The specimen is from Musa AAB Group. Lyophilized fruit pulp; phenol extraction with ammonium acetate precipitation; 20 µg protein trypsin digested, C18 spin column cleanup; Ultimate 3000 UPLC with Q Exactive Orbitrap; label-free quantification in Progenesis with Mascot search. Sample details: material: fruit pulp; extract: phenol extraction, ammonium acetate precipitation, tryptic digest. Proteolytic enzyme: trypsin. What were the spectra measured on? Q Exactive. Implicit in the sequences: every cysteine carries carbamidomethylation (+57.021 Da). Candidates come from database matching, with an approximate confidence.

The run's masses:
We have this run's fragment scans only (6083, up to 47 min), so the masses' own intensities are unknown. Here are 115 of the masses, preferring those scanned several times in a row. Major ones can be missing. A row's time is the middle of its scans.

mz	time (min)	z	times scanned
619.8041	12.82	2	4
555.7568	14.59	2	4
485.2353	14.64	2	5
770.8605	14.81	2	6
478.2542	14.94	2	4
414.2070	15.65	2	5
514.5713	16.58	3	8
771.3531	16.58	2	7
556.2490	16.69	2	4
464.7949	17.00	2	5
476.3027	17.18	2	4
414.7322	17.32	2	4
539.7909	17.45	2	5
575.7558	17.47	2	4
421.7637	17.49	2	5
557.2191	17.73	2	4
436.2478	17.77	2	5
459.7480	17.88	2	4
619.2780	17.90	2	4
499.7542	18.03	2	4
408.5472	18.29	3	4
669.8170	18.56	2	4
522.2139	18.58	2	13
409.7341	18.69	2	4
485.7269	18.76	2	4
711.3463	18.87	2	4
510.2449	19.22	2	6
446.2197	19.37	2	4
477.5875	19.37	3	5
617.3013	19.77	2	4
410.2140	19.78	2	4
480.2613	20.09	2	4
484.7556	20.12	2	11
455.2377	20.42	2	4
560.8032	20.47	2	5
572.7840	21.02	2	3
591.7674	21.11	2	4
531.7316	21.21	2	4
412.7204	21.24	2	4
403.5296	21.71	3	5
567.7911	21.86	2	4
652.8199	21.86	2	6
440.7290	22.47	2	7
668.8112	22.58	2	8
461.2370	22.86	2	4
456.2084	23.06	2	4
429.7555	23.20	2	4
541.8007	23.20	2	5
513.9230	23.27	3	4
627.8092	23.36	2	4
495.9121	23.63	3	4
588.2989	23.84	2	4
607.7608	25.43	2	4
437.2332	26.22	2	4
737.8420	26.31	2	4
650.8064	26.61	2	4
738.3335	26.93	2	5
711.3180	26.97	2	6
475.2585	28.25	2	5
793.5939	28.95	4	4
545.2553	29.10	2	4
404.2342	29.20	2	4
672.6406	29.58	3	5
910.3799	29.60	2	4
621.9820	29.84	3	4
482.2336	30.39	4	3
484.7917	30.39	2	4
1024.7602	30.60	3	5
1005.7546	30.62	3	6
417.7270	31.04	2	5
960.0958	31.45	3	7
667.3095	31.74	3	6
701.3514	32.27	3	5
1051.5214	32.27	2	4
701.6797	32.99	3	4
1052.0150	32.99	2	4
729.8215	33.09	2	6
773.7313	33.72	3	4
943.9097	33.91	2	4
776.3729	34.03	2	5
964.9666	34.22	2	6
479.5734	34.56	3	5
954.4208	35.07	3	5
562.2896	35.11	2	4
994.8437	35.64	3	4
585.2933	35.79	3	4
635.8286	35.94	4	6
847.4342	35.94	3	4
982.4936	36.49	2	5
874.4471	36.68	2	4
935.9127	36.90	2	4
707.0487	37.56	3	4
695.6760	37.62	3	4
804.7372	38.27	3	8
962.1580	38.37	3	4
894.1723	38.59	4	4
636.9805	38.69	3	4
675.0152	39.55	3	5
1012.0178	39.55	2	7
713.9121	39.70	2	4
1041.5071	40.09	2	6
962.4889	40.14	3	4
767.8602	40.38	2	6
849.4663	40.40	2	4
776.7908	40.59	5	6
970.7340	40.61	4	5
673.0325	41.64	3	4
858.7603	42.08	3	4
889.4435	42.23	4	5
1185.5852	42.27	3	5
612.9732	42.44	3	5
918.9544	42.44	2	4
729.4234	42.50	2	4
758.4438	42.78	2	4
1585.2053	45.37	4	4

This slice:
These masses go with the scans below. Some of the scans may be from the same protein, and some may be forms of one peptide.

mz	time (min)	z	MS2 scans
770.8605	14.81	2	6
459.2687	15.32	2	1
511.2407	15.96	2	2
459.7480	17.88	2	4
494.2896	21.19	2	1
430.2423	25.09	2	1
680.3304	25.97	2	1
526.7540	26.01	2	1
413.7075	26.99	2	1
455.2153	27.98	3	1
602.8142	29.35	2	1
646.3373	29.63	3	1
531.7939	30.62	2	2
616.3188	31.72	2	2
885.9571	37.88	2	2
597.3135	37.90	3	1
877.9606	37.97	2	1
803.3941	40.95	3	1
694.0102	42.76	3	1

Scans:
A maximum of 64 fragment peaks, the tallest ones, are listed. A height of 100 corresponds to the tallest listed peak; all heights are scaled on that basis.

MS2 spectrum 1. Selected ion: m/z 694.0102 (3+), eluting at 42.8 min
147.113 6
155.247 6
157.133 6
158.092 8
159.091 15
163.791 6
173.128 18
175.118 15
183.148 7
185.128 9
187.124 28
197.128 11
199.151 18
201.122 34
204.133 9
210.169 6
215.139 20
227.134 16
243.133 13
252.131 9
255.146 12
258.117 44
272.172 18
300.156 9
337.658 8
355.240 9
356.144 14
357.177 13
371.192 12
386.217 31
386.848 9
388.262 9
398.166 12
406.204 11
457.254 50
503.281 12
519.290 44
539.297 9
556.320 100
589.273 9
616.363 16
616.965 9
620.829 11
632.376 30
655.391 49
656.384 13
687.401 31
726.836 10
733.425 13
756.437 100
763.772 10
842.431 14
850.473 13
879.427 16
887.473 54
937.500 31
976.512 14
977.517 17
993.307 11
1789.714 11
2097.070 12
Likeliest peptide: LTPEEMAELESYALADAVK (confidence 90%)
Peaks accounted for:
147.113 6 y1
155.247 6 none
157.133 6 none
158.092 8 none
159.091 15 none
163.791 6 none
173.128 18 none
175.118 15 none
183.148 7 none
185.128 9 none
187.124 28 none
197.128 11 b2-H2O
199.151 18 none
201.122 34 none
204.133 9 none
210.169 6 none
215.139 20 b2
227.134 16 none
243.133 13 none
252.131 9 none
255.146 12 none
258.117 44 none
272.172 18 none
300.156 9 none
337.658 8 none
355.240 9 none
356.144 14 none
357.177 13 none
371.192 12 none
386.217 31 none
386.848 9 none
388.262 9 none
398.166 12 none
406.204 11 none
457.254 50 none
503.281 12 y5
519.290 44 none
539.297 9 none
556.320 100 none
589.273 9 none
616.363 16 y6
616.965 9 none
620.829 11 none
632.376 30 none
655.391 49 none
656.384 13 none
687.401 31 y7
726.836 10 none
733.425 13 none
756.437 100 none
763.772 10 none
842.431 14 none
850.473 13 y8
879.427 16 none
887.473 54 none
937.500 31 y9
976.512 14 none
977.517 17 none
993.307 11 none
1789.714 11 none
2097.070 12 none

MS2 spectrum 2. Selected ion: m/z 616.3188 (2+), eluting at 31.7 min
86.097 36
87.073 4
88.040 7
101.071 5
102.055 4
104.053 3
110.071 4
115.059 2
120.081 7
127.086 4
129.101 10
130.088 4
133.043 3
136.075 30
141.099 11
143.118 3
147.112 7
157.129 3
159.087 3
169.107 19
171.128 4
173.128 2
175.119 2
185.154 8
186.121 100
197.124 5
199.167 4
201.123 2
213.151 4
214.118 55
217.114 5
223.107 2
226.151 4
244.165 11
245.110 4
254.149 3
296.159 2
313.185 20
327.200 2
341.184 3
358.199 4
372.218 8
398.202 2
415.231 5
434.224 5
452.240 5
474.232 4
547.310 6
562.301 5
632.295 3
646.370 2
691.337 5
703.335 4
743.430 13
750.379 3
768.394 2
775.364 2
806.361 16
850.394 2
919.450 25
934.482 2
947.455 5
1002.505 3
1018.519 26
Likeliest peptide: NVVLDEFGNPK (confidence 99%)
Peaks accounted for:
86.097 36 immonium L/I
87.073 4 none
88.040 7 immonium D
101.071 5 none
102.055 4 immonium E
104.053 3 none
110.071 4 none
115.059 2 none
120.081 7 immonium F
127.086 4 none
129.101 10 y1-H2O
130.088 4 y1-NH3
133.043 3 none
136.075 30 none
141.099 11 none
143.118 3 none
147.112 7 y1
157.129 3 none
159.087 3 none
169.107 19 none
171.128 4 none
173.128 2 none
175.119 2 none
185.154 8 none
186.121 100 a2
197.124 5 none
199.167 4 none
201.123 2 none
213.151 4 none
214.118 55 b2
217.114 5 none
223.107 2 none
226.151 4 none
244.165 11 y2
245.110 4 none
254.149 3 none
296.159 2 b3-NH3
313.185 20 b3
327.200 2 none
341.184 3 y3-NH3
358.199 4 none
372.218 8 none
398.202 2 y4-NH3
415.231 5 y4
434.224 5 none
452.240 5 none
474.232 4 none
547.310 6 none
562.301 5 y5
632.295 3 none
646.370 2 none
691.337 5 y6
703.335 4 none
743.430 13 none
750.379 3 none
768.394 2 none
775.364 2 none
806.361 16 y7
850.394 2 none
919.450 25 y8
934.482 2 none
947.455 5 none
1002.505 3 none
1018.519 26 y9

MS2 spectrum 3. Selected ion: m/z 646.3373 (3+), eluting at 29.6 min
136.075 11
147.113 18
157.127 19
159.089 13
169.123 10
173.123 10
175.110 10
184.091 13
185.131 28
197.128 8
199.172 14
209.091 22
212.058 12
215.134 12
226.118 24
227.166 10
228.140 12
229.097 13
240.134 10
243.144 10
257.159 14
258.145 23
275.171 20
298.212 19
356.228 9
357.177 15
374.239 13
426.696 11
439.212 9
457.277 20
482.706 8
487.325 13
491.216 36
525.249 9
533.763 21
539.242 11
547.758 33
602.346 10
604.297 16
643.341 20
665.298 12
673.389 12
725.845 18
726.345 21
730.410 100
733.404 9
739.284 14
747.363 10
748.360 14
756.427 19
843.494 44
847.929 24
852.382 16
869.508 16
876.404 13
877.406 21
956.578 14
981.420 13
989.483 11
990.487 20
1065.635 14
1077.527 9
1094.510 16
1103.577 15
Likeliest peptide: NKLEDHDELLGADIVQK (confidence 99%)
Peaks accounted for:
136.075 11 none
147.113 18 y1
157.127 19 none
159.089 13 none
169.123 10 none
173.123 10 none
175.110 10 none
184.091 13 none
185.131 28 none
197.128 8 none
199.172 14 none
209.091 22 none
212.058 12 none
215.134 12 none
226.118 24 b2-NH3
227.166 10 none
228.140 12 none
229.097 13 none
240.134 10 none
243.144 10 b2
257.159 14 y2-H2O
258.145 23 y2-NH3
275.171 20 y2
298.212 19 none
356.228 9 b3
357.177 15 int LGAD
374.239 13 y3
426.696 11 b7²⁺
439.212 9 none
457.277 20 none
482.706 8 b8-NH3²⁺
487.325 13 y4
491.216 36 b8²⁺
525.249 9 none
533.763 21 none
539.242 11 b9-NH3²⁺
547.758 33 b9²⁺
602.346 10 y5
604.297 16 b10²⁺
643.341 20 none
665.298 12 none
673.389 12 y6
725.845 18 b13²⁺
726.345 21 b13²⁺ 13C
730.410 100 y7
733.404 9 none
739.284 14 none
747.363 10 none
748.360 14 none
756.427 19 none
843.494 44 y8
847.929 24 y15²⁺
852.382 16 b7
869.508 16 none
876.404 13 none
877.406 21 none
956.578 14 y9
981.420 13 b8
989.483 11 none
990.487 20 none
1065.635 14 none
1077.527 9 none
1094.510 16 b9
1103.577 15 none

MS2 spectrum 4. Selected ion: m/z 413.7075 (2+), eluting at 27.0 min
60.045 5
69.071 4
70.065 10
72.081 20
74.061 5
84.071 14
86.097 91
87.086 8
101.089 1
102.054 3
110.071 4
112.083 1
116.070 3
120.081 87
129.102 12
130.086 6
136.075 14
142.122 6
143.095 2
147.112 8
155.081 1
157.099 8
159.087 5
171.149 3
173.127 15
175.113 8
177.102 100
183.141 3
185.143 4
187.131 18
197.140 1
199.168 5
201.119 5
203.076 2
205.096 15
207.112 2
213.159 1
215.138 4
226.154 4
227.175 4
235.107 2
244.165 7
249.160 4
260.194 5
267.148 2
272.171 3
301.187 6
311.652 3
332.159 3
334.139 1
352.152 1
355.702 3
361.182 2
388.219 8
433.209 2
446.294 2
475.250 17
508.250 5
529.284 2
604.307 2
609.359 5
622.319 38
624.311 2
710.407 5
Likeliest peptide: GFFSSGPK (confidence 99%)
Peaks accounted for:
60.045 5 immonium S
69.071 4 none
70.065 10 immonium P
72.081 20 none
74.061 5 none
84.071 14 none
86.097 91 none
87.086 8 none
101.089 1 none
102.054 3 none
110.071 4 none
112.083 1 none
116.070 3 none
120.081 87 immonium F
129.102 12 y1-H2O
130.086 6 y1-NH3
136.075 14 none
142.122 6 none
143.095 2 none
147.112 8 y1
155.081 1 int GP
157.099 8 none
159.087 5 none
171.149 3 none
173.127 15 none
175.113 8 none
177.102 100 a2
183.141 3 none
185.143 4 none
187.131 18 none
197.140 1 none
199.168 5 none
201.119 5 none
203.076 2 none
205.096 15 b2
207.112 2 int FS-CO
213.159 1 none
215.138 4 none
226.154 4 y2-H2O
227.175 4 none
235.107 2 int FS
244.165 7 y2
249.160 4 none
260.194 5 none
267.148 2 none
272.171 3 none
301.187 6 y3
311.652 3 none
332.159 3 none
334.139 1 none
352.152 1 none
355.702 3 none
361.182 2 none
388.219 8 y4
433.209 2 none
446.294 2 none
475.250 17 y5
508.250 5 none
529.284 2 none
604.307 2 y6-H2O
609.359 5 none
622.319 38 y6
624.311 2 none
710.407 5 none

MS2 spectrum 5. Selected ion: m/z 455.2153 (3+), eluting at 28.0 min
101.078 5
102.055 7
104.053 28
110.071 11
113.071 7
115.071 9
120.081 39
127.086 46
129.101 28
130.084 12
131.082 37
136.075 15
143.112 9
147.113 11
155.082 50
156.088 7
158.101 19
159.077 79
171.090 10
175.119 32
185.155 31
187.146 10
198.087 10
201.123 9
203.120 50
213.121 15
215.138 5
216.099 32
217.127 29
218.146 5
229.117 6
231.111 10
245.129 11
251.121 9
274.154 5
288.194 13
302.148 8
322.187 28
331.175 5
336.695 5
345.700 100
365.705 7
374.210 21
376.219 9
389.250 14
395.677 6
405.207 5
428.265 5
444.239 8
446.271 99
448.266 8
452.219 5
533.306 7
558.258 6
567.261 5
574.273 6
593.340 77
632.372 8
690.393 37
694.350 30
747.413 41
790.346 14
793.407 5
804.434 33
Likeliest peptide: MVETLSEHDFR (confidence 99%)
Peaks accounted for:
101.078 5 none
102.055 7 immonium E
104.053 28 immonium M
110.071 11 immonium H
113.071 7 none
115.071 9 none
120.081 39 immonium F
127.086 46 none
129.101 28 none
130.084 12 none
131.082 37 none
136.075 15 none
143.112 9 none
147.113 11 none
155.082 50 none
156.088 7 none
158.101 19 none
159.077 79 none
171.090 10 none
175.119 32 y1
185.155 31 none
187.146 10 none
198.087 10 none
201.123 9 none
203.120 50 a2
213.121 15 none
215.138 5 none
216.099 32 none
217.127 29 none
218.146 5 none
229.117 6 none
231.111 10 none
245.129 11 none
251.121 9 none
274.154 5 none
288.194 13 none
302.148 8 none
322.187 28 y2
331.175 5 none
336.695 5 none
345.700 100 none
365.705 7 none
374.210 21 none
376.219 9 none
389.250 14 none
395.677 6 y6²⁺
405.207 5 none
428.265 5 none
444.239 8 none
446.271 99 none
448.266 8 none
452.219 5 y7²⁺
533.306 7 none
558.258 6 y9-H2O²⁺
567.261 5 y9²⁺
574.273 6 y4
593.340 77 none
632.372 8 none
690.393 37 none
694.350 30 none
747.413 41 none
790.346 14 y6
793.407 5 none
804.434 33 none

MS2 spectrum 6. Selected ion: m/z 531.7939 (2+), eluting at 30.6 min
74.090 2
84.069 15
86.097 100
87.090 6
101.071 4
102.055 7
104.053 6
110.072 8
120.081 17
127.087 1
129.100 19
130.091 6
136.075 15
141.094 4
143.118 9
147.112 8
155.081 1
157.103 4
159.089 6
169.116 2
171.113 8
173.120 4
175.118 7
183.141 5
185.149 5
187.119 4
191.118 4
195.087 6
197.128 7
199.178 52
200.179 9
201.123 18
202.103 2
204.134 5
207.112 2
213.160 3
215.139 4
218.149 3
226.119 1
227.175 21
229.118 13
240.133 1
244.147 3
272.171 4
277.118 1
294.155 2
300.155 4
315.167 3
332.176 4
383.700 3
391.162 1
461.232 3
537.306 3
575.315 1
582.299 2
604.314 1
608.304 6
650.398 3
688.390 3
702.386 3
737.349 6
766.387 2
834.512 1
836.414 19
Likeliest peptide: LIVEFENAK (confidence 80%); alternatively LLVEFENAK (confidence 15%)
These differ only by I and L, which have the same mass.
Fragments explained for the leading candidate:
74.090 2 none
84.069 15 none
86.097 100 immonium L/I
87.090 6 none
101.071 4 none
102.055 7 immonium E
104.053 6 none
110.072 8 none
120.081 17 immonium F
127.087 1 none
129.100 19 none
130.091 6 none
136.075 15 none
141.094 4 none
143.118 9 none
147.112 8 y1
155.081 1 none
157.103 4 none
159.089 6 none
169.116 2 none
171.113 8 none
173.120 4 none
175.118 7 none
183.141 5 none
185.149 5 none
187.119 4 none
191.118 4 none
195.087 6 none
197.128 7 none
199.178 52 a2
200.179 9 a2 13C
201.123 18 y2-NH3
202.103 2 none
204.134 5 none
207.112 2 none
213.160 3 int IV
215.139 4 none
218.149 3 y2
226.119 1 none
227.175 21 b2
229.118 13 int VE
240.133 1 none
244.147 3 none
272.171 4 none
277.118 1 int EF
294.155 2 none
300.155 4 none
315.167 3 y3-NH3
332.176 4 none
383.700 3 none
391.162 1 int FEN
461.232 3 y4
537.306 3 none
575.315 1 none
582.299 2 none
604.314 1 none
608.304 6 y5
650.398 3 none
688.390 3 none
702.386 3 none
737.349 6 y6
766.387 2 none
834.512 1 none
836.414 19 y7

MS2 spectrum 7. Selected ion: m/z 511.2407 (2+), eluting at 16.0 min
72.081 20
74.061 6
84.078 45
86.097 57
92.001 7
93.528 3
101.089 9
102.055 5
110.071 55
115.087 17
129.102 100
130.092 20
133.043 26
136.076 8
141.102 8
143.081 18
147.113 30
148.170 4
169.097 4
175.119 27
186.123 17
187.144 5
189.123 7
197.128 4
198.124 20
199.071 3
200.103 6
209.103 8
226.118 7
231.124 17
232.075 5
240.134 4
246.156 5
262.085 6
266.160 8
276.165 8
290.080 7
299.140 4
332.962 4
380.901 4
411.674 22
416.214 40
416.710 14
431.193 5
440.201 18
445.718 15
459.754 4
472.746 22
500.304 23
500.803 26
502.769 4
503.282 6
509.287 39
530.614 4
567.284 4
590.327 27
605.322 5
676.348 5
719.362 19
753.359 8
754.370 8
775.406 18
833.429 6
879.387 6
Likeliest peptide: AACESSLQR (confidence 95%)
Peaks accounted for:
72.081 20 none
74.061 6 none
84.078 45 none
86.097 57 immonium L/I
92.001 7 none
93.528 3 none
101.089 9 none
102.055 5 immonium E
110.071 55 none
115.087 17 a2
129.102 100 none
130.092 20 none
133.043 26 immonium C(cam)
136.076 8 none
141.102 8 none
143.081 18 b2
147.113 30 none
148.170 4 none
169.097 4 none
175.119 27 y1
186.123 17 none
187.144 5 none
189.123 7 none
197.128 4 none
198.124 20 none
199.071 3 none
200.103 6 none
209.103 8 none
226.118 7 none
231.124 17 none
232.075 5 none
240.134 4 none
246.156 5 none
262.085 6 none
266.160 8 none
276.165 8 none
290.080 7 none
299.140 4 none
332.962 4 none
380.901 4 none
411.674 22 none
416.214 40 none
416.710 14 none
431.193 5 y7-H2O²⁺
440.201 18 y7²⁺
445.718 15 none
459.754 4 none
472.746 22 none
500.304 23 none
500.803 26 none
502.769 4 none
503.282 6 none
509.287 39 none
530.614 4 none
567.284 4 none
590.327 27 y5
605.322 5 none
676.348 5 none
719.362 19 y6
753.359 8 none
754.370 8 none
775.406 18 none
833.429 6 none
879.387 6 y7

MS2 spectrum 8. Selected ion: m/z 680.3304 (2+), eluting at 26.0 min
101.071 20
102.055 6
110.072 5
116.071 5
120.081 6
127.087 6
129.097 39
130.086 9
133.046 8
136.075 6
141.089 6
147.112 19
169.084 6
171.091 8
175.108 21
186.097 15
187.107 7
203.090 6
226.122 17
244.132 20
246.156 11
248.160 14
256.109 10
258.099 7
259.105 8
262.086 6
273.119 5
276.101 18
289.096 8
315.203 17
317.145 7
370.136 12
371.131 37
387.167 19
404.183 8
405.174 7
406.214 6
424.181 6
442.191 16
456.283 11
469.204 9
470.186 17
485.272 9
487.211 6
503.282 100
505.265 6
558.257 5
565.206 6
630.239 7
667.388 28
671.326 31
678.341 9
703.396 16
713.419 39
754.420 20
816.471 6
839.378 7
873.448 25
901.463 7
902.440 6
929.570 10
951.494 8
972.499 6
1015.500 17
Likeliest peptide: QGSDVCPIPGTTK (confidence 99%)
Peaks accounted for:
101.071 20 a1
102.055 6 none
110.072 5 none
116.071 5 none
120.081 6 none
127.087 6 none
129.097 39 none
130.086 9 y1-NH3
133.046 8 none
136.075 6 none
141.089 6 none
147.112 19 y1
169.084 6 none
171.091 8 none
175.108 21 none
186.097 15 none
187.107 7 none
203.090 6 none
226.122 17 none
244.132 20 none
246.156 11 none
248.160 14 y2
256.109 10 none
258.099 7 none
259.105 8 none
262.086 6 none
273.119 5 b3
276.101 18 none
289.096 8 none
315.203 17 none
317.145 7 none
370.136 12 b4-H2O
371.131 37 none
387.167 19 none
404.183 8 none
405.174 7 none
406.214 6 none
424.181 6 none
442.191 16 none
456.283 11 none
469.204 9 b5-H2O
470.186 17 b5-NH3
485.272 9 y5-H2O
487.211 6 b5
503.282 100 y5
505.265 6 none
558.257 5 none
565.206 6 none
630.239 7 none
667.388 28 none
671.326 31 precursor-H2O²⁺
678.341 9 none
703.396 16 none
713.419 39 y7
754.420 20 none
816.471 6 none
839.378 7 b8-H2O
873.448 25 y8
901.463 7 none
902.440 6 none
929.570 10 none
951.494 8 none
972.499 6 none
1015.500 17 none

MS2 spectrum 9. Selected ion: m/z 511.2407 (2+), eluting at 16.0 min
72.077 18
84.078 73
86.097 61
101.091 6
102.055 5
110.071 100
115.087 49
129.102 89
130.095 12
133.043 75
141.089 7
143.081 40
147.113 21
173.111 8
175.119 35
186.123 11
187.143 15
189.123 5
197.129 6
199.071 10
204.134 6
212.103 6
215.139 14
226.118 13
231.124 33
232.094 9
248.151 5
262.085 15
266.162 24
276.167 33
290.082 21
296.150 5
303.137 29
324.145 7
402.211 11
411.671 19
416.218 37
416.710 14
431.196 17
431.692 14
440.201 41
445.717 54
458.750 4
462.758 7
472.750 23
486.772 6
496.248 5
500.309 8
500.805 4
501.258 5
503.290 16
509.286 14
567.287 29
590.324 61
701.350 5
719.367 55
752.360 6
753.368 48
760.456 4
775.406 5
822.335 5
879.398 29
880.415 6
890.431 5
The same precursor as scan 7 and at about the same time. The peaks in common include that scan's b2, y1, y5, y6, y7 and y7²⁺.
Likeliest peptide: AACESSLQR (confidence 99%)
Peaks accounted for:
72.077 18 none
84.078 73 none
86.097 61 immonium L/I
101.091 6 none
102.055 5 immonium E
110.071 100 none
115.087 49 a2
129.102 89 none
130.095 12 none
133.043 75 immonium C(cam)
141.089 7 none
143.081 40 b2
147.113 21 none
173.111 8 none
175.119 35 y1
186.123 11 none
187.143 15 none
189.123 5 none
197.129 6 none
199.071 10 none
204.134 6 none
212.103 6 none
215.139 14 none
226.118 13 none
231.124 33 none
232.094 9 none
248.151 5 none
262.085 15 none
266.162 24 none
276.167 33 none
290.082 21 none
296.150 5 none
303.137 29 none
324.145 7 none
402.211 11 none
411.671 19 none
416.218 37 none
416.710 14 none
431.196 17 y7-H2O²⁺
431.692 14 y7-NH3²⁺
440.201 41 y7²⁺
445.717 54 none
458.750 4 none
462.758 7 none
472.750 23 none
486.772 6 none
496.248 5 none
500.309 8 none
500.805 4 none
501.258 5 none
503.290 16 y4
509.286 14 none
567.287 29 none
590.324 61 y5
701.350 5 y6-H2O
719.367 55 y6
752.360 6 none
753.368 48 none
760.456 4 none
775.406 5 none
822.335 5 none
879.398 29 y7
880.415 6 none
890.431 5 none

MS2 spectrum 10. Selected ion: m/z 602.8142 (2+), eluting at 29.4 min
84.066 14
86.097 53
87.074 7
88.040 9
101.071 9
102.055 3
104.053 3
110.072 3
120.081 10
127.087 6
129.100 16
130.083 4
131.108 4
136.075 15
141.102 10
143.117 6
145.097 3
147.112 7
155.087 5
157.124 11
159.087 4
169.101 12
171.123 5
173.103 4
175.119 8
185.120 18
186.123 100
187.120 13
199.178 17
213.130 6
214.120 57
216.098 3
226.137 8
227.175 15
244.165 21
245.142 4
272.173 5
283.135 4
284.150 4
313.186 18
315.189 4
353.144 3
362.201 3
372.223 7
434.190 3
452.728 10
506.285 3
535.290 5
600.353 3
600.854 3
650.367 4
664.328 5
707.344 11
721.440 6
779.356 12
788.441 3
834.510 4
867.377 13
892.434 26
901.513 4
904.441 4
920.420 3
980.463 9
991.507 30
Likeliest peptide: NVVLDEYGAPK (confidence 99%)
Peaks accounted for:
84.066 14 none
86.097 53 immonium L/I
87.074 7 none
88.040 9 immonium D
101.071 9 none
102.055 3 immonium E
104.053 3 none
110.072 3 none
120.081 10 none
127.087 6 none
129.100 16 none
130.083 4 none
131.108 4 none
136.075 15 immonium Y
141.102 10 none
143.117 6 none
145.097 3 none
147.112 7 y1
155.087 5 none
157.124 11 none
159.087 4 none
169.101 12 none
171.123 5 none
173.103 4 none
175.119 8 none
185.120 18 none
186.123 100 a2
187.120 13 none
199.178 17 none
213.130 6 none
214.120 57 b2
216.098 3 none
226.137 8 none
227.175 15 none
244.165 21 y2
245.142 4 none
272.173 5 none
283.135 4 none
284.150 4 none
313.186 18 b3
315.189 4 none
353.144 3 none
362.201 3 none
372.223 7 y4
434.190 3 none
452.728 10 none
506.285 3 none
535.290 5 y5
600.353 3 none
600.854 3 none
650.367 4 none
664.328 5 y6
707.344 11 none
721.440 6 none
779.356 12 y7
788.441 3 none
834.510 4 none
867.377 13 none
892.434 26 y8
901.513 4 none
904.441 4 none
920.420 3 none
980.463 9 none
991.507 30 y9

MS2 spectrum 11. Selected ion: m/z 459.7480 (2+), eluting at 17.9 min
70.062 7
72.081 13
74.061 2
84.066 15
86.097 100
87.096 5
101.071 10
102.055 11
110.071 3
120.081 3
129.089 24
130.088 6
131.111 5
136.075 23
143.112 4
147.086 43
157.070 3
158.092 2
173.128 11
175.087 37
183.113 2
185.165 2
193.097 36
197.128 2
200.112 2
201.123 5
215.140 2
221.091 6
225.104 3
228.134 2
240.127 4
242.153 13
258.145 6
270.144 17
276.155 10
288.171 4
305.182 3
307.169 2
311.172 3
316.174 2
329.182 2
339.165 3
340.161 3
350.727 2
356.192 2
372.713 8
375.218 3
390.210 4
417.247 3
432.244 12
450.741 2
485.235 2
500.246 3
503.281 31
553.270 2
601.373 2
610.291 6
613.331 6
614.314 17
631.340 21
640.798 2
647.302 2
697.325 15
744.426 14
Likeliest peptide: SSLQAGVEK (confidence 99%)
Peaks accounted for:
70.062 7 none
72.081 13 immonium V
74.061 2 none
84.066 15 none
86.097 100 immonium L/I
87.096 5 none
101.071 10 immonium Q
102.055 11 immonium E
110.071 3 none
120.081 3 none
129.089 24 none
130.088 6 y1-NH3
131.111 5 none
136.075 23 none
143.112 4 none
147.086 43 none
157.070 3 none
158.092 2 none
173.128 11 int SL-CO
175.087 37 none
183.113 2 int SL-H2O
185.165 2 none
193.097 36 none
197.128 2 none
200.112 2 none
201.123 5 int SL
215.140 2 none
221.091 6 none
225.104 3 none
228.134 2 int AGV
240.127 4 none
242.153 13 none
258.145 6 y2-H2O
270.144 17 b3-H2O
276.155 10 y2
288.171 4 none
305.182 3 none
307.169 2 y6-H2O²⁺
311.172 3 int SLQ-H2O
316.174 2 y6²⁺
329.182 2 int SLQ
339.165 3 none
340.161 3 none
350.727 2 none
356.192 2 int QAGV
372.713 8 y7²⁺
375.218 3 none
390.210 4 none
417.247 3 none
432.244 12 y4
450.741 2 precursor-H2O²⁺
485.235 2 none
500.246 3 none
503.281 31 y5
553.270 2 none
601.373 2 none
610.291 6 none
613.331 6 y6-H2O
614.314 17 y6-NH3
631.340 21 y6
640.798 2 none
647.302 2 none
697.325 15 none
744.426 14 y7
Probably co-isolated: GYSGYNTR, 2+, precursor 459.21. Ions: b2 221.091 | y3 390.210 | y4 553.270 | y5 610.291 | y6 697.325

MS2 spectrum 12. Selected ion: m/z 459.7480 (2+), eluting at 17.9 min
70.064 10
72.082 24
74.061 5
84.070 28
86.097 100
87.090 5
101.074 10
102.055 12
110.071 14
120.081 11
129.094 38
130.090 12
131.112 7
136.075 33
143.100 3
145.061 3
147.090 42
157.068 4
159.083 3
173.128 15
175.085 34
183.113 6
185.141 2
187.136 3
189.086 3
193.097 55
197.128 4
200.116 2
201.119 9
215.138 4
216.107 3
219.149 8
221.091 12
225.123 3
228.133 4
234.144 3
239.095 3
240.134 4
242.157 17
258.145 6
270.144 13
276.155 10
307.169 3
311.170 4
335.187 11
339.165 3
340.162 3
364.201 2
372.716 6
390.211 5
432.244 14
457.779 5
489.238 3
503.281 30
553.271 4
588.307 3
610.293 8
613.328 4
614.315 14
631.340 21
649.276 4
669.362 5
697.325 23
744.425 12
Same precursor as scan 11 and at about the same time. Recurring here: scan 11's y2, y4, y5, y6, y7 and y7²⁺.
Likeliest peptide: SSLQAGVEK (confidence 99%)
Peaks accounted for:
70.064 10 none
72.082 24 immonium V
74.061 5 none
84.070 28 none
86.097 100 immonium L/I
87.090 5 none
101.074 10 none
102.055 12 immonium E
110.071 14 none
120.081 11 none
129.094 38 none
130.090 12 none
131.112 7 none
136.075 33 none
143.100 3 none
145.061 3 none
147.090 42 none
157.068 4 none
159.083 3 none
173.128 15 none
175.085 34 none
183.113 6 none
185.141 2 none
187.136 3 none
189.086 3 none
193.097 55 none
197.128 4 none
200.116 2 none
201.119 9 none
215.138 4 none
216.107 3 none
219.149 8 none
221.091 12 none
225.123 3 none
228.133 4 int AGV
234.144 3 none
239.095 3 none
240.134 4 none
242.157 17 none
258.145 6 y2-H2O
270.144 13 b3-H2O
276.155 10 y2
307.169 3 y6-H2O²⁺
311.170 4 none
335.187 11 none
339.165 3 none
340.162 3 none
364.201 2 y7-NH3²⁺
372.716 6 y7²⁺
390.211 5 none
432.244 14 y4
457.779 5 none
489.238 3 none
503.281 30 y5
553.271 4 none
588.307 3 none
610.293 8 none
613.328 4 y6-H2O
614.315 14 y6-NH3
631.340 21 y6
649.276 4 none
669.362 5 none
697.325 23 none
744.425 12 y7
Probably co-isolated: GYSGYNTR, 2+, precursor 459.21. Ions: b2 221.091 | y3 390.211 | y4 553.271 | y5 610.293 | y6 697.325

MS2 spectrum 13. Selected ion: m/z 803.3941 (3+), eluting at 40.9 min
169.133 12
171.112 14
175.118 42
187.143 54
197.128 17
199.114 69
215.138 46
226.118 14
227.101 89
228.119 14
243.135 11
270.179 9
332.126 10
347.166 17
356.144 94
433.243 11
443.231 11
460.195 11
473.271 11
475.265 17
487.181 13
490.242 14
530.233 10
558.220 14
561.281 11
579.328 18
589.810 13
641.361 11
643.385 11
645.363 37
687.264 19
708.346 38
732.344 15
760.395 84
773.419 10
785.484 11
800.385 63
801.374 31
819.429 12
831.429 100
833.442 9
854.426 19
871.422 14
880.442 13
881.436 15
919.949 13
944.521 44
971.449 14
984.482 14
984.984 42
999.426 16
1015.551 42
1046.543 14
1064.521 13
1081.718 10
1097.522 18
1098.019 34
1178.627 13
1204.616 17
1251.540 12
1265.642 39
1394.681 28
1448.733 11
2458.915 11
Against scan 1, this peptide measures about 328.15 Da heavier. Shared peaks include that scan's b2. Shifted by that mass: that scan's y1 to 475.265 (y4 here), y5 to 831.429 (y8 here), y6 to 944.521 (y9 here), y7 to 1015.551 (y10 here), y8 to 1178.627 (y11 here).
Likeliest peptide: LTPEEMAELESYALADAVKGDR (confidence 99%)
Peaks accounted for:
169.133 12 none
171.112 14 int AV
175.118 42 y1
187.143 54 a2
197.128 17 b2-H2O
199.114 69 none
215.138 46 b2
226.118 14 none
227.101 89 int PE
228.119 14 none
243.135 11 int EL
270.179 9 none
332.126 10 int EMA
347.166 17 y3
356.144 94 int PEE
433.243 11 none
443.231 11 none
460.195 11 none
473.271 11 none
475.265 17 y4
487.181 13 int PEEM
490.242 14 none
530.233 10 none
558.220 14 int PEEMA
561.281 11 none
579.328 18 none
589.810 13 y11²⁺
641.361 11 none
643.385 11 none
645.363 37 y6
687.264 19 int PEEMAE
708.346 38 none
732.344 15 none
760.395 84 y7
773.419 10 none
785.484 11 none
800.385 63 none
801.374 31 none
819.429 12 none
831.429 100 y8
833.442 9 none
854.426 19 y16²⁺
871.422 14 none
880.442 13 none
881.436 15 none
919.949 13 y17²⁺
944.521 44 y9
971.449 14 none
984.482 14 y18²⁺
984.984 42 none
999.426 16 none
1015.551 42 y10
1046.543 14 none
1064.521 13 none
1081.718 10 none
1097.522 18 y20²⁺
1098.019 34 y20²⁺ 13C
1178.627 13 y11
1204.616 17 none
1251.540 12 none
1265.642 39 y12
1394.681 28 y13
1448.733 11 none
2458.915 11 none

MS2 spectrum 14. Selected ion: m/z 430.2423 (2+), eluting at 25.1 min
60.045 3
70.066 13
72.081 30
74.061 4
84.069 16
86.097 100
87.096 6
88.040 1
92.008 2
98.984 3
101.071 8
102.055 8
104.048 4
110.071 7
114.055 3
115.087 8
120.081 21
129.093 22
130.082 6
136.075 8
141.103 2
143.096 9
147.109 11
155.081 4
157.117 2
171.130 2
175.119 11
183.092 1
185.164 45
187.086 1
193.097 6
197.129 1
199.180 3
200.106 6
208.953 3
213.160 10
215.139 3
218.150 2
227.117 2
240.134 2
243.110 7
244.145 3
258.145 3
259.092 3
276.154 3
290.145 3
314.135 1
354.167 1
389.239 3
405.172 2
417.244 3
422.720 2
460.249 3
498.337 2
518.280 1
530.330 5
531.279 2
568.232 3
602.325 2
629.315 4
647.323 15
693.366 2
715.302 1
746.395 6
Likeliest peptide: LVEELEK (confidence 98%)
Peaks accounted for:
60.045 3 none
70.066 13 none
72.081 30 immonium V
74.061 4 none
84.069 16 none
86.097 100 immonium L/I
87.096 6 none
88.040 1 none
92.008 2 none
98.984 3 none
101.071 8 none
102.055 8 immonium E
104.048 4 none
110.071 7 none
114.055 3 none
115.087 8 none
120.081 21 none
129.093 22 none
130.082 6 none
136.075 8 none
141.103 2 none
143.096 9 none
147.109 11 none
155.081 4 none
157.117 2 none
171.130 2 none
175.119 11 none
183.092 1 none
185.164 45 a2
187.086 1 none
193.097 6 none
197.129 1 none
199.180 3 none
200.106 6 none
208.953 3 none
213.160 10 b2
215.139 3 none
218.150 2 none
227.117 2 none
240.134 2 none
243.110 7 none
244.145 3 none
258.145 3 y2-H2O
259.092 3 int EE
276.154 3 y2
290.145 3 none
314.135 1 none
354.167 1 none
389.239 3 y3
405.172 2 none
417.244 3 none
422.720 2 none
460.249 3 none
498.337 2 none
518.280 1 y4
530.330 5 none
531.279 2 none
568.232 3 none
602.325 2 none
629.315 4 y5-H2O
647.323 15 y5
693.366 2 none
715.302 1 none
746.395 6 y6

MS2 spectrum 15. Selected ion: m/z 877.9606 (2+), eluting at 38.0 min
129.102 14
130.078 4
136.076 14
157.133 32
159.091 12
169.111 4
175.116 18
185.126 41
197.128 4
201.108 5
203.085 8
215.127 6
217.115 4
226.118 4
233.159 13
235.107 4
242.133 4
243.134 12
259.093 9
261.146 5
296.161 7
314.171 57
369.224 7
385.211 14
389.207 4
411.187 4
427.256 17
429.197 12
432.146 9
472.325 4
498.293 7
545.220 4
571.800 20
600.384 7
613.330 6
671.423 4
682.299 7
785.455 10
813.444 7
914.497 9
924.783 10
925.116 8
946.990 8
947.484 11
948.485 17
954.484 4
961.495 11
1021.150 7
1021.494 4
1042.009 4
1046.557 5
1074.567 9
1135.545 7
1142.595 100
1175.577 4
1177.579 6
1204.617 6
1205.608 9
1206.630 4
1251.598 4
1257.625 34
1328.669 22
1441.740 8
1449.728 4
Likeliest peptide: AIELADPMENAGAALIR (confidence 99%)
Peaks accounted for:
129.102 14 none
130.078 4 none
136.076 14 none
157.133 32 a2
159.091 12 none
169.111 4 none
175.116 18 y1
185.126 41 b2
197.128 4 none
201.108 5 none
203.085 8 none
215.127 6 none
217.115 4 none
226.118 4 none
233.159 13 none
235.107 4 none
242.133 4 none
243.134 12 int IE
259.093 9 none
261.146 5 none
296.161 7 b3-H2O
314.171 57 b3
369.224 7 none
385.211 14 none
389.207 4 none
411.187 4 none
427.256 17 b4
429.197 12 int ELAD
432.146 9 none
472.325 4 y4
498.293 7 b5
545.220 4 none
571.800 20 y11²⁺
600.384 7 y6
613.330 6 b6
671.423 4 y7
682.299 7 none
785.455 10 y8
813.444 7 none
914.497 9 y9
924.783 10 none
925.116 8 none
946.990 8 none
947.484 11 none
948.485 17 none
954.484 4 none
961.495 11 none
1021.150 7 none
1021.494 4 none
1042.009 4 none
1046.557 5 none
1074.567 9 none
1135.545 7 none
1142.595 100 y11
1175.577 4 none
1177.579 6 none
1204.617 6 none
1205.608 9 none
1206.630 4 none
1251.598 4 none
1257.625 34 y12
1328.669 22 y13
1441.740 8 y14
1449.728 4 b15-H2O

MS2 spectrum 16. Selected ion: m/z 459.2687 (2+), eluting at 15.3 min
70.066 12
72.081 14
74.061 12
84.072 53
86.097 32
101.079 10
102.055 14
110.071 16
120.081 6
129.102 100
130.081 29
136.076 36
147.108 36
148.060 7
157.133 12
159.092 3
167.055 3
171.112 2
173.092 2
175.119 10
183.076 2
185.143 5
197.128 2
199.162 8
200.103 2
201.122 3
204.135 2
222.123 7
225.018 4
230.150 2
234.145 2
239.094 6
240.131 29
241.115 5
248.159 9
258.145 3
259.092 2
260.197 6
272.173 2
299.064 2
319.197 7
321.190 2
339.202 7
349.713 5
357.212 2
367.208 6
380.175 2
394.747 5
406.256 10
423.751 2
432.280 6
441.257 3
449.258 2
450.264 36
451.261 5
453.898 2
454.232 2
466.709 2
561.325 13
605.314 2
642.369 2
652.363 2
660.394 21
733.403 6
Likeliest peptide: EKVELATK (confidence 99%)
Peaks accounted for:
70.066 12 none
72.081 14 immonium V
74.061 12 immonium T
84.072 53 none
86.097 32 immonium L/I
101.079 10 none
102.055 14 a1
110.071 16 none
120.081 6 none
129.102 100 y1-H2O
130.081 29 none
136.076 36 none
147.108 36 none
148.060 7 none
157.133 12 none
159.092 3 none
167.055 3 none
171.112 2 none
173.092 2 none
175.119 10 none
183.076 2 none
185.143 5 none
197.128 2 none
199.162 8 none
200.103 2 none
201.122 3 none
204.135 2 none
222.123 7 none
225.018 4 none
230.150 2 a2
234.145 2 none
239.094 6 none
240.131 29 b2-H2O
241.115 5 b2-NH3
248.159 9 y2
258.145 3 b2
259.092 2 none
260.197 6 none
272.173 2 none
299.064 2 none
319.197 7 y3
321.190 2 none
339.202 7 b3-H2O
349.713 5 none
357.212 2 b3
367.208 6 none
380.175 2 none
394.747 5 y7²⁺
406.256 10 none
423.751 2 none
432.280 6 y4
441.257 3 none
449.258 2 none
450.264 36 precursor-H2O²⁺
451.261 5 none
453.898 2 none
454.232 2 none
466.709 2 none
561.325 13 y5
605.314 2 none
642.369 2 none
652.363 2 b6-H2O
660.394 21 y6
733.403 6 none

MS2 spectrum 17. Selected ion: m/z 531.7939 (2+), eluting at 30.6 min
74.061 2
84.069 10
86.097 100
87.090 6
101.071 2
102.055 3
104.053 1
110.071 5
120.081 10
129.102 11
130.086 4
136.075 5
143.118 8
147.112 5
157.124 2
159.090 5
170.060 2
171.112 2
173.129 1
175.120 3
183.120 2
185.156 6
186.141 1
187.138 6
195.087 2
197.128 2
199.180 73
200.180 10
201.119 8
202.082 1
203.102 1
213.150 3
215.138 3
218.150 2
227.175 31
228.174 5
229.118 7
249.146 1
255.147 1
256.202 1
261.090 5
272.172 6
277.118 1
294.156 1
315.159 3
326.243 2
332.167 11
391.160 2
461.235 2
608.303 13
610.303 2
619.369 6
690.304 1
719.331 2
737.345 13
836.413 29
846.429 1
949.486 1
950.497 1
Likeliest peptide: LIVEFENAK (confidence 80%); alternatively LLVEFENAK (confidence 15%)
These differ only by I and L, which have the same mass.
Fragments explained for the leading candidate:
74.061 2 none
84.069 10 none
86.097 100 immonium L/I
87.090 6 none
101.071 2 none
102.055 3 immonium E
104.053 1 none
110.071 5 none
120.081 10 immonium F
129.102 11 y1-H2O
130.086 4 y1-NH3
136.075 5 none
143.118 8 none
147.112 5 y1
157.124 2 none
159.090 5 none
170.060 2 none
171.112 2 none
173.129 1 none
175.120 3 none
183.120 2 none
185.156 6 none
186.141 1 none
187.138 6 none
195.087 2 none
197.128 2 none
199.180 73 a2
200.180 10 none
201.119 8 none
202.082 1 none
203.102 1 none
213.150 3 none
215.138 3 none
218.150 2 y2
227.175 31 b2
228.174 5 none
229.118 7 int VE
249.146 1 none
255.147 1 none
256.202 1 none
261.090 5 none
272.172 6 none
277.118 1 int EF
294.156 1 none
315.159 3 none
326.243 2 b3
332.167 11 none
391.160 2 int FEN
461.235 2 y4
608.303 13 y5
610.303 2 none
619.369 6 none
690.304 1 none
719.331 2 y6-H2O
737.345 13 y6
836.413 29 y7
846.429 1 none
949.486 1 none
950.497 1 none

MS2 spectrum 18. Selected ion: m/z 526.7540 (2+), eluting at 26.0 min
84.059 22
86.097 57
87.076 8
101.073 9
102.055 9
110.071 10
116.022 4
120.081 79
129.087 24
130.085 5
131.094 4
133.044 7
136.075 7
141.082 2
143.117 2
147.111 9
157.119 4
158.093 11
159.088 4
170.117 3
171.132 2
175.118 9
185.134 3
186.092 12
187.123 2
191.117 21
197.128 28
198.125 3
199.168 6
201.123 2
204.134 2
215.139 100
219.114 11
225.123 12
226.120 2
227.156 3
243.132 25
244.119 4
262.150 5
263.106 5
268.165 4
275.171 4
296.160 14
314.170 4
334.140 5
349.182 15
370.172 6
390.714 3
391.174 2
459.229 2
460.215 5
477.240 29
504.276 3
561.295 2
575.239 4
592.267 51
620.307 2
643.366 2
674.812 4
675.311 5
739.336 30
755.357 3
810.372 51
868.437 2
Likeliest peptide: EIAFDQSSR (confidence 99%)
Peaks accounted for:
84.059 22 none
86.097 57 immonium L/I
87.076 8 none
101.073 9 none
102.055 9 a1
110.071 10 none
116.022 4 none
120.081 79 immonium F
129.087 24 none
130.085 5 none
131.094 4 none
133.044 7 none
136.075 7 none
141.082 2 none
143.117 2 none
147.111 9 none
157.119 4 none
158.093 11 y1-NH3
159.088 4 none
170.117 3 none
171.132 2 none
175.118 9 y1
185.134 3 none
186.092 12 none
187.123 2 none
191.117 21 int AF-CO
197.128 28 none
198.125 3 none
199.168 6 none
201.123 2 none
204.134 2 none
215.139 100 a2
219.114 11 int AF
225.123 12 b2-H2O
226.120 2 none
227.156 3 none
243.132 25 b2
244.119 4 none
262.150 5 y2
263.106 5 none
268.165 4 none
275.171 4 none
296.160 14 b3-H2O
314.170 4 b3
334.140 5 int AFD
349.182 15 y3
370.172 6 y6²⁺
390.714 3 none
391.174 2 none
459.229 2 y4-H2O
460.215 5 y4-NH3
477.240 29 y4
504.276 3 none
561.295 2 none
575.239 4 y5-NH3
592.267 51 y5
620.307 2 none
643.366 2 none
674.812 4 none
675.311 5 none
739.336 30 y6
755.357 3 none
810.372 51 y7
868.437 2 none

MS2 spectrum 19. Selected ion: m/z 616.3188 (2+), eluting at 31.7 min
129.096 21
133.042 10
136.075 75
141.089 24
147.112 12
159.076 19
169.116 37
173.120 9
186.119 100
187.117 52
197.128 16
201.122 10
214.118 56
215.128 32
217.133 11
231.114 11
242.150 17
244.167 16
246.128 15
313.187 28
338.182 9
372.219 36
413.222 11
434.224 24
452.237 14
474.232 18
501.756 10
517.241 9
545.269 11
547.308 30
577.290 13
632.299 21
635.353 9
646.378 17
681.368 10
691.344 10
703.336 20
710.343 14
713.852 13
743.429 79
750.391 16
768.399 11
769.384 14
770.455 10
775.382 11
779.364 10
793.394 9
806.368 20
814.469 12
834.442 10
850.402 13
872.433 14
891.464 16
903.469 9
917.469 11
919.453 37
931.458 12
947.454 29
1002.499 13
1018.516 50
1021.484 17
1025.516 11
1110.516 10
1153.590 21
The same precursor as scan 2 and at about the same time. Recurring here: scan 2's b2, b3, y1, y2, y6, y7, y8 and y9.
Likeliest peptide: NVVLDEFGNPK (confidence 99%)
Peaks accounted for:
129.096 21 none
133.042 10 none
136.075 75 none
141.089 24 none
147.112 12 y1
159.076 19 none
169.116 37 none
173.120 9 none
186.119 100 none
187.117 52 none
197.128 16 none
201.122 10 none
214.118 56 b2
215.128 32 none
217.133 11 none
231.114 11 none
242.150 17 none
244.167 16 y2
246.128 15 none
313.187 28 b3
338.182 9 none
372.219 36 none
413.222 11 none
434.224 24 none
452.237 14 none
474.232 18 none
501.756 10 none
517.241 9 none
545.269 11 y5-NH3
547.308 30 none
577.290 13 none
632.299 21 none
635.353 9 none
646.378 17 none
681.368 10 none
691.344 10 y6
703.336 20 none
710.343 14 none
713.852 13 none
743.429 79 none
750.391 16 none
768.399 11 none
769.384 14 none
770.455 10 none
775.382 11 none
779.364 10 none
793.394 9 none
806.368 20 y7
814.469 12 none
834.442 10 none
850.402 13 none
872.433 14 none
891.464 16 none
903.469 9 none
917.469 11 none
919.453 37 y8
931.458 12 none
947.454 29 none
1002.499 13 none
1018.516 50 y9
1021.484 17 none
1025.516 11 none
1110.516 10 none
1153.590 21 none

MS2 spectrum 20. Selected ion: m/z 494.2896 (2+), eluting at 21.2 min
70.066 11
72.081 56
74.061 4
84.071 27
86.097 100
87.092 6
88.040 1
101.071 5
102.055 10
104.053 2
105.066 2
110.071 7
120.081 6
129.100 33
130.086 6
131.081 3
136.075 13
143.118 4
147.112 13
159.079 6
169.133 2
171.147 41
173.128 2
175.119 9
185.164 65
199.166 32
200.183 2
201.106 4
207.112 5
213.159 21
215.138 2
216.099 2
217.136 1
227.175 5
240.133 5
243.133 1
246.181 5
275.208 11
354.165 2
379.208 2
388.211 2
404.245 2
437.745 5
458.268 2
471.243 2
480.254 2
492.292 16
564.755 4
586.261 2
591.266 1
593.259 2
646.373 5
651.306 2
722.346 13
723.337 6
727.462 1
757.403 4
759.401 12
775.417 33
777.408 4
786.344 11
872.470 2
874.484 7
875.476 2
Against scan 14, this peptide measures about 128.09 Da heavier. The peaks in common include scan 14's b2. Shifted by that mass: scan 14's y2 to 404.245 (y3 here), y4 to 646.373 (y5 here), y5 to 775.417 (y6 here), y6 to 874.484 (y7 here).
Likeliest peptide: LVEELEKK (confidence 99%)
Peaks accounted for:
70.066 11 none
72.081 56 immonium V
74.061 4 none
84.071 27 none
86.097 100 immonium L/I
87.092 6 none
88.040 1 none
101.071 5 none
102.055 10 immonium E
104.053 2 none
105.066 2 none
110.071 7 none
120.081 6 none
129.100 33 y1-H2O
130.086 6 y1-NH3
131.081 3 none
136.075 13 none
143.118 4 none
147.112 13 y1
159.079 6 none
169.133 2 none
171.147 41 none
173.128 2 none
175.119 9 none
185.164 65 a2
199.166 32 none
200.183 2 none
201.106 4 none
207.112 5 none
213.159 21 b2
215.138 2 int EL-CO
216.099 2 none
217.136 1 none
227.175 5 none
240.133 5 none
243.133 1 int EL
246.181 5 none
275.208 11 y2
354.165 2 none
379.208 2 y6-H2O²⁺
388.211 2 y6²⁺
404.245 2 y3
437.745 5 y7²⁺
458.268 2 none
471.243 2 b4
480.254 2 none
492.292 16 none
564.755 4 none
586.261 2 none
591.266 1 none
593.259 2 none
646.373 5 y5
651.306 2 none
722.346 13 none
723.337 6 none
727.462 1 none
757.403 4 y6-H2O
759.401 12 none
775.417 33 y6
777.408 4 none
786.344 11 none
872.470 2 none
874.484 7 y7
875.476 2 none

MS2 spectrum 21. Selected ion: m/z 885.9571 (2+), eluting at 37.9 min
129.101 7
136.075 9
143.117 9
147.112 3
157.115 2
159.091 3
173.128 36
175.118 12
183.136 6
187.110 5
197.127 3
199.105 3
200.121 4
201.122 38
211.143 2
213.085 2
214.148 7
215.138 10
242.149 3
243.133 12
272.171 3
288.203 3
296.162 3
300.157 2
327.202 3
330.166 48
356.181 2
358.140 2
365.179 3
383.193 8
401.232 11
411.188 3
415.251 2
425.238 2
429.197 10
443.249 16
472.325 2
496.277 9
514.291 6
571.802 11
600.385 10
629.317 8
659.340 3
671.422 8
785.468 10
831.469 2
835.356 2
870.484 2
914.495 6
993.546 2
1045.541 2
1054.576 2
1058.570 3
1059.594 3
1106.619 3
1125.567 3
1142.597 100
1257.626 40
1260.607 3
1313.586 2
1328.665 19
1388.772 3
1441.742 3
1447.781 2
Likeliest peptide: SIELADPMENAGAALIR (confidence 99%)
Peaks accounted for:
129.101 7 none
136.075 9 none
143.117 9 none
147.112 3 none
157.115 2 none
159.091 3 none
173.128 36 a2
175.118 12 y1
183.136 6 none
187.110 5 none
197.127 3 none
199.105 3 none
200.121 4 none
201.122 38 b2
211.143 2 none
213.085 2 int DP
214.148 7 none
215.138 10 int IE-CO
242.149 3 none
243.133 12 int IE
272.171 3 none
288.203 3 y2
296.162 3 none
300.157 2 int LAD
327.202 3 none
330.166 48 b3
356.181 2 none
358.140 2 int PME
365.179 3 none
383.193 8 none
401.232 11 none
411.188 3 none
415.251 2 none
425.238 2 b4-H2O
429.197 10 int ELAD
443.249 16 b4
472.325 2 y4
496.277 9 b5-H2O
514.291 6 b5
571.802 11 y11²⁺
600.385 10 y6
629.317 8 b6
659.340 3 none
671.422 8 y7
785.468 10 y8
831.469 2 none
835.356 2 none
870.484 2 none
914.495 6 y9
993.546 2 none
1045.541 2 y10
1054.576 2 none
1058.570 3 none
1059.594 3 none
1106.619 3 none
1125.567 3 y11-NH3
1142.597 100 y11
1257.626 40 y12
1260.607 3 none
1313.586 2 none
1328.665 19 y13
1388.772 3 none
1441.742 3 y14
1447.781 2 none

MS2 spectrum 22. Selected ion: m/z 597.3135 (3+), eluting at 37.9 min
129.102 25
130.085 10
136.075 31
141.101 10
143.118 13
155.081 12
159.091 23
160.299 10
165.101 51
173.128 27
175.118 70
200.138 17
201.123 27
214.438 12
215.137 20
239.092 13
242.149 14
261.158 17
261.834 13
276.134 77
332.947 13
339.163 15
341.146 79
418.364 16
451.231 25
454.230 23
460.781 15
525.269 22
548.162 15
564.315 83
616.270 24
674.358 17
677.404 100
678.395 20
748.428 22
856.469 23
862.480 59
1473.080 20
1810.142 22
Likeliest peptide: FQPENLAQNALIFER (confidence 99%)
Peaks accounted for:
129.102 25 none
130.085 10 none
136.075 31 none
141.101 10 none
143.118 13 none
155.081 12 none
159.091 23 none
160.299 10 none
165.101 51 none
173.128 27 none
175.118 70 y1
200.138 17 none
201.123 27 none
214.438 12 none
215.137 20 none
239.092 13 none
242.149 14 none
261.158 17 int IF
261.834 13 none
276.134 77 b2
332.947 13 none
339.163 15 none
341.146 79 int PEN
418.364 16 none
451.231 25 y3
454.230 23 int PENL
460.781 15 none
525.269 22 int PENLA
548.162 15 none
564.315 83 y4
616.270 24 b5
674.358 17 none
677.404 100 y5
678.395 20 none
748.428 22 y6
856.469 23 none
862.480 59 y7
1473.080 20 none
1810.142 22 none

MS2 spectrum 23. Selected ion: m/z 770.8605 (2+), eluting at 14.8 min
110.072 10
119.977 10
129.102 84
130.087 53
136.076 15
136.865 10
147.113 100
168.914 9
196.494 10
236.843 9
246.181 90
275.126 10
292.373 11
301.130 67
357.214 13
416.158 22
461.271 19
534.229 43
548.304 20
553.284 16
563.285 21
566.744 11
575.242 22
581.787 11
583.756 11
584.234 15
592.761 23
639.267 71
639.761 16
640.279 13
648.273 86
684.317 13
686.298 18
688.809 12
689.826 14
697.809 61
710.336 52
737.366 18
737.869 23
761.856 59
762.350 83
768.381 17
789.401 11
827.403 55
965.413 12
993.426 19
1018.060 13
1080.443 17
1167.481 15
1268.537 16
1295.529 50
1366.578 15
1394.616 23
Likeliest peptide: no reliable match

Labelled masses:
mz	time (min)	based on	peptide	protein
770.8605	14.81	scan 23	unassigned	-
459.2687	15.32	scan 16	EKVELATK	(wild Malaysian banana) hypothetical protein (A0A8D6ZZD2)
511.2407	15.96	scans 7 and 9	AACESSLQR	a variant or close relative of (wild Malaysian banana) hypothetical protein (A0A8D6ZZD2)
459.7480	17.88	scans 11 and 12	SSLQAGVEK	(wild Malaysian banana) hypothetical protein (A0A804JWJ4)
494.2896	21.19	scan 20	LVEELEKK	(wild Malaysian banana) hypothetical protein (A0A804JWJ4)
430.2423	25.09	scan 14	LVEELEK	(wild Malaysian banana) hypothetical protein (A0A804JWJ4)
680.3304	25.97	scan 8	QGSDVCPIPGTTK	(wild Malaysian banana) hypothetical protein (A0A8D6ZZD2)
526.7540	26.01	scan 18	EIAFDQSSR	(wild Malaysian banana) hypothetical protein (A0A804JWJ4)
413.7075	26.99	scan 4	GFFSSGPK	(wild Malaysian banana) hypothetical protein (A0A8D6ZZD2)
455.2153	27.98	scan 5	MVETLSEHDFR	(wild Malaysian banana) hypothetical protein (A0A8D6ZZD2)
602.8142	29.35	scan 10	NVVLDEYGAPK	a variant or close relative of (wild Malaysian banana) hypothetical protein (A0A804JWJ4)
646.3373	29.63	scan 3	NKLEDHDELLGADIVQK	a variant or close relative of (wild Malaysian banana) hypothetical protein (A0A804JWJ4)
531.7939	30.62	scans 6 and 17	LIVEFENAK (I or L uncertain)	(wild Malaysian banana) hypothetical protein (A0A804JWJ4)
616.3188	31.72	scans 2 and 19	NVVLDEFGNPK	(wild Malaysian banana) hypothetical protein (A0A804JWJ4)
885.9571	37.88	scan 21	SIELADPMENAGAALIR	(wild Malaysian banana) hypothetical protein (A0A804JWJ4)
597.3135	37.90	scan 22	FQPENLAQNALIFER	(wild Malaysian banana) hypothetical protein (A0A8D6ZZD2)
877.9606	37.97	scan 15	AIELADPMENAGAALIR	a variant or close relative of (wild Malaysian banana) hypothetical protein (A0A804JWJ4)
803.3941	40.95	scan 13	LTPEEMAELESYALADAVKGDR	(wild Malaysian banana) hypothetical protein (A0A8D6ZZD2)
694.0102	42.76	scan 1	LTPEEMAELESYALADAVK	(wild Malaysian banana) hypothetical protein (A0A8D6ZZD2)

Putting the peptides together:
- Scans 1, 4, 5, 7, 8, 9, 13, 16 and 22: 8 peptides of (wild Malaysian banana) hypothetical protein (GSMUA_270900.1, A0A8D6ZZD2, Musa acuminata) or of its close relatives.
- Scans 2, 3, 6, 10, 11, 12, 14, 15, 17, 18, 19, 20 and 21: 10 peptides of (wild Malaysian banana) hypothetical protein (GSMUA_36380.1, A0A804JWJ4, Musa acuminata) or of its close relatives.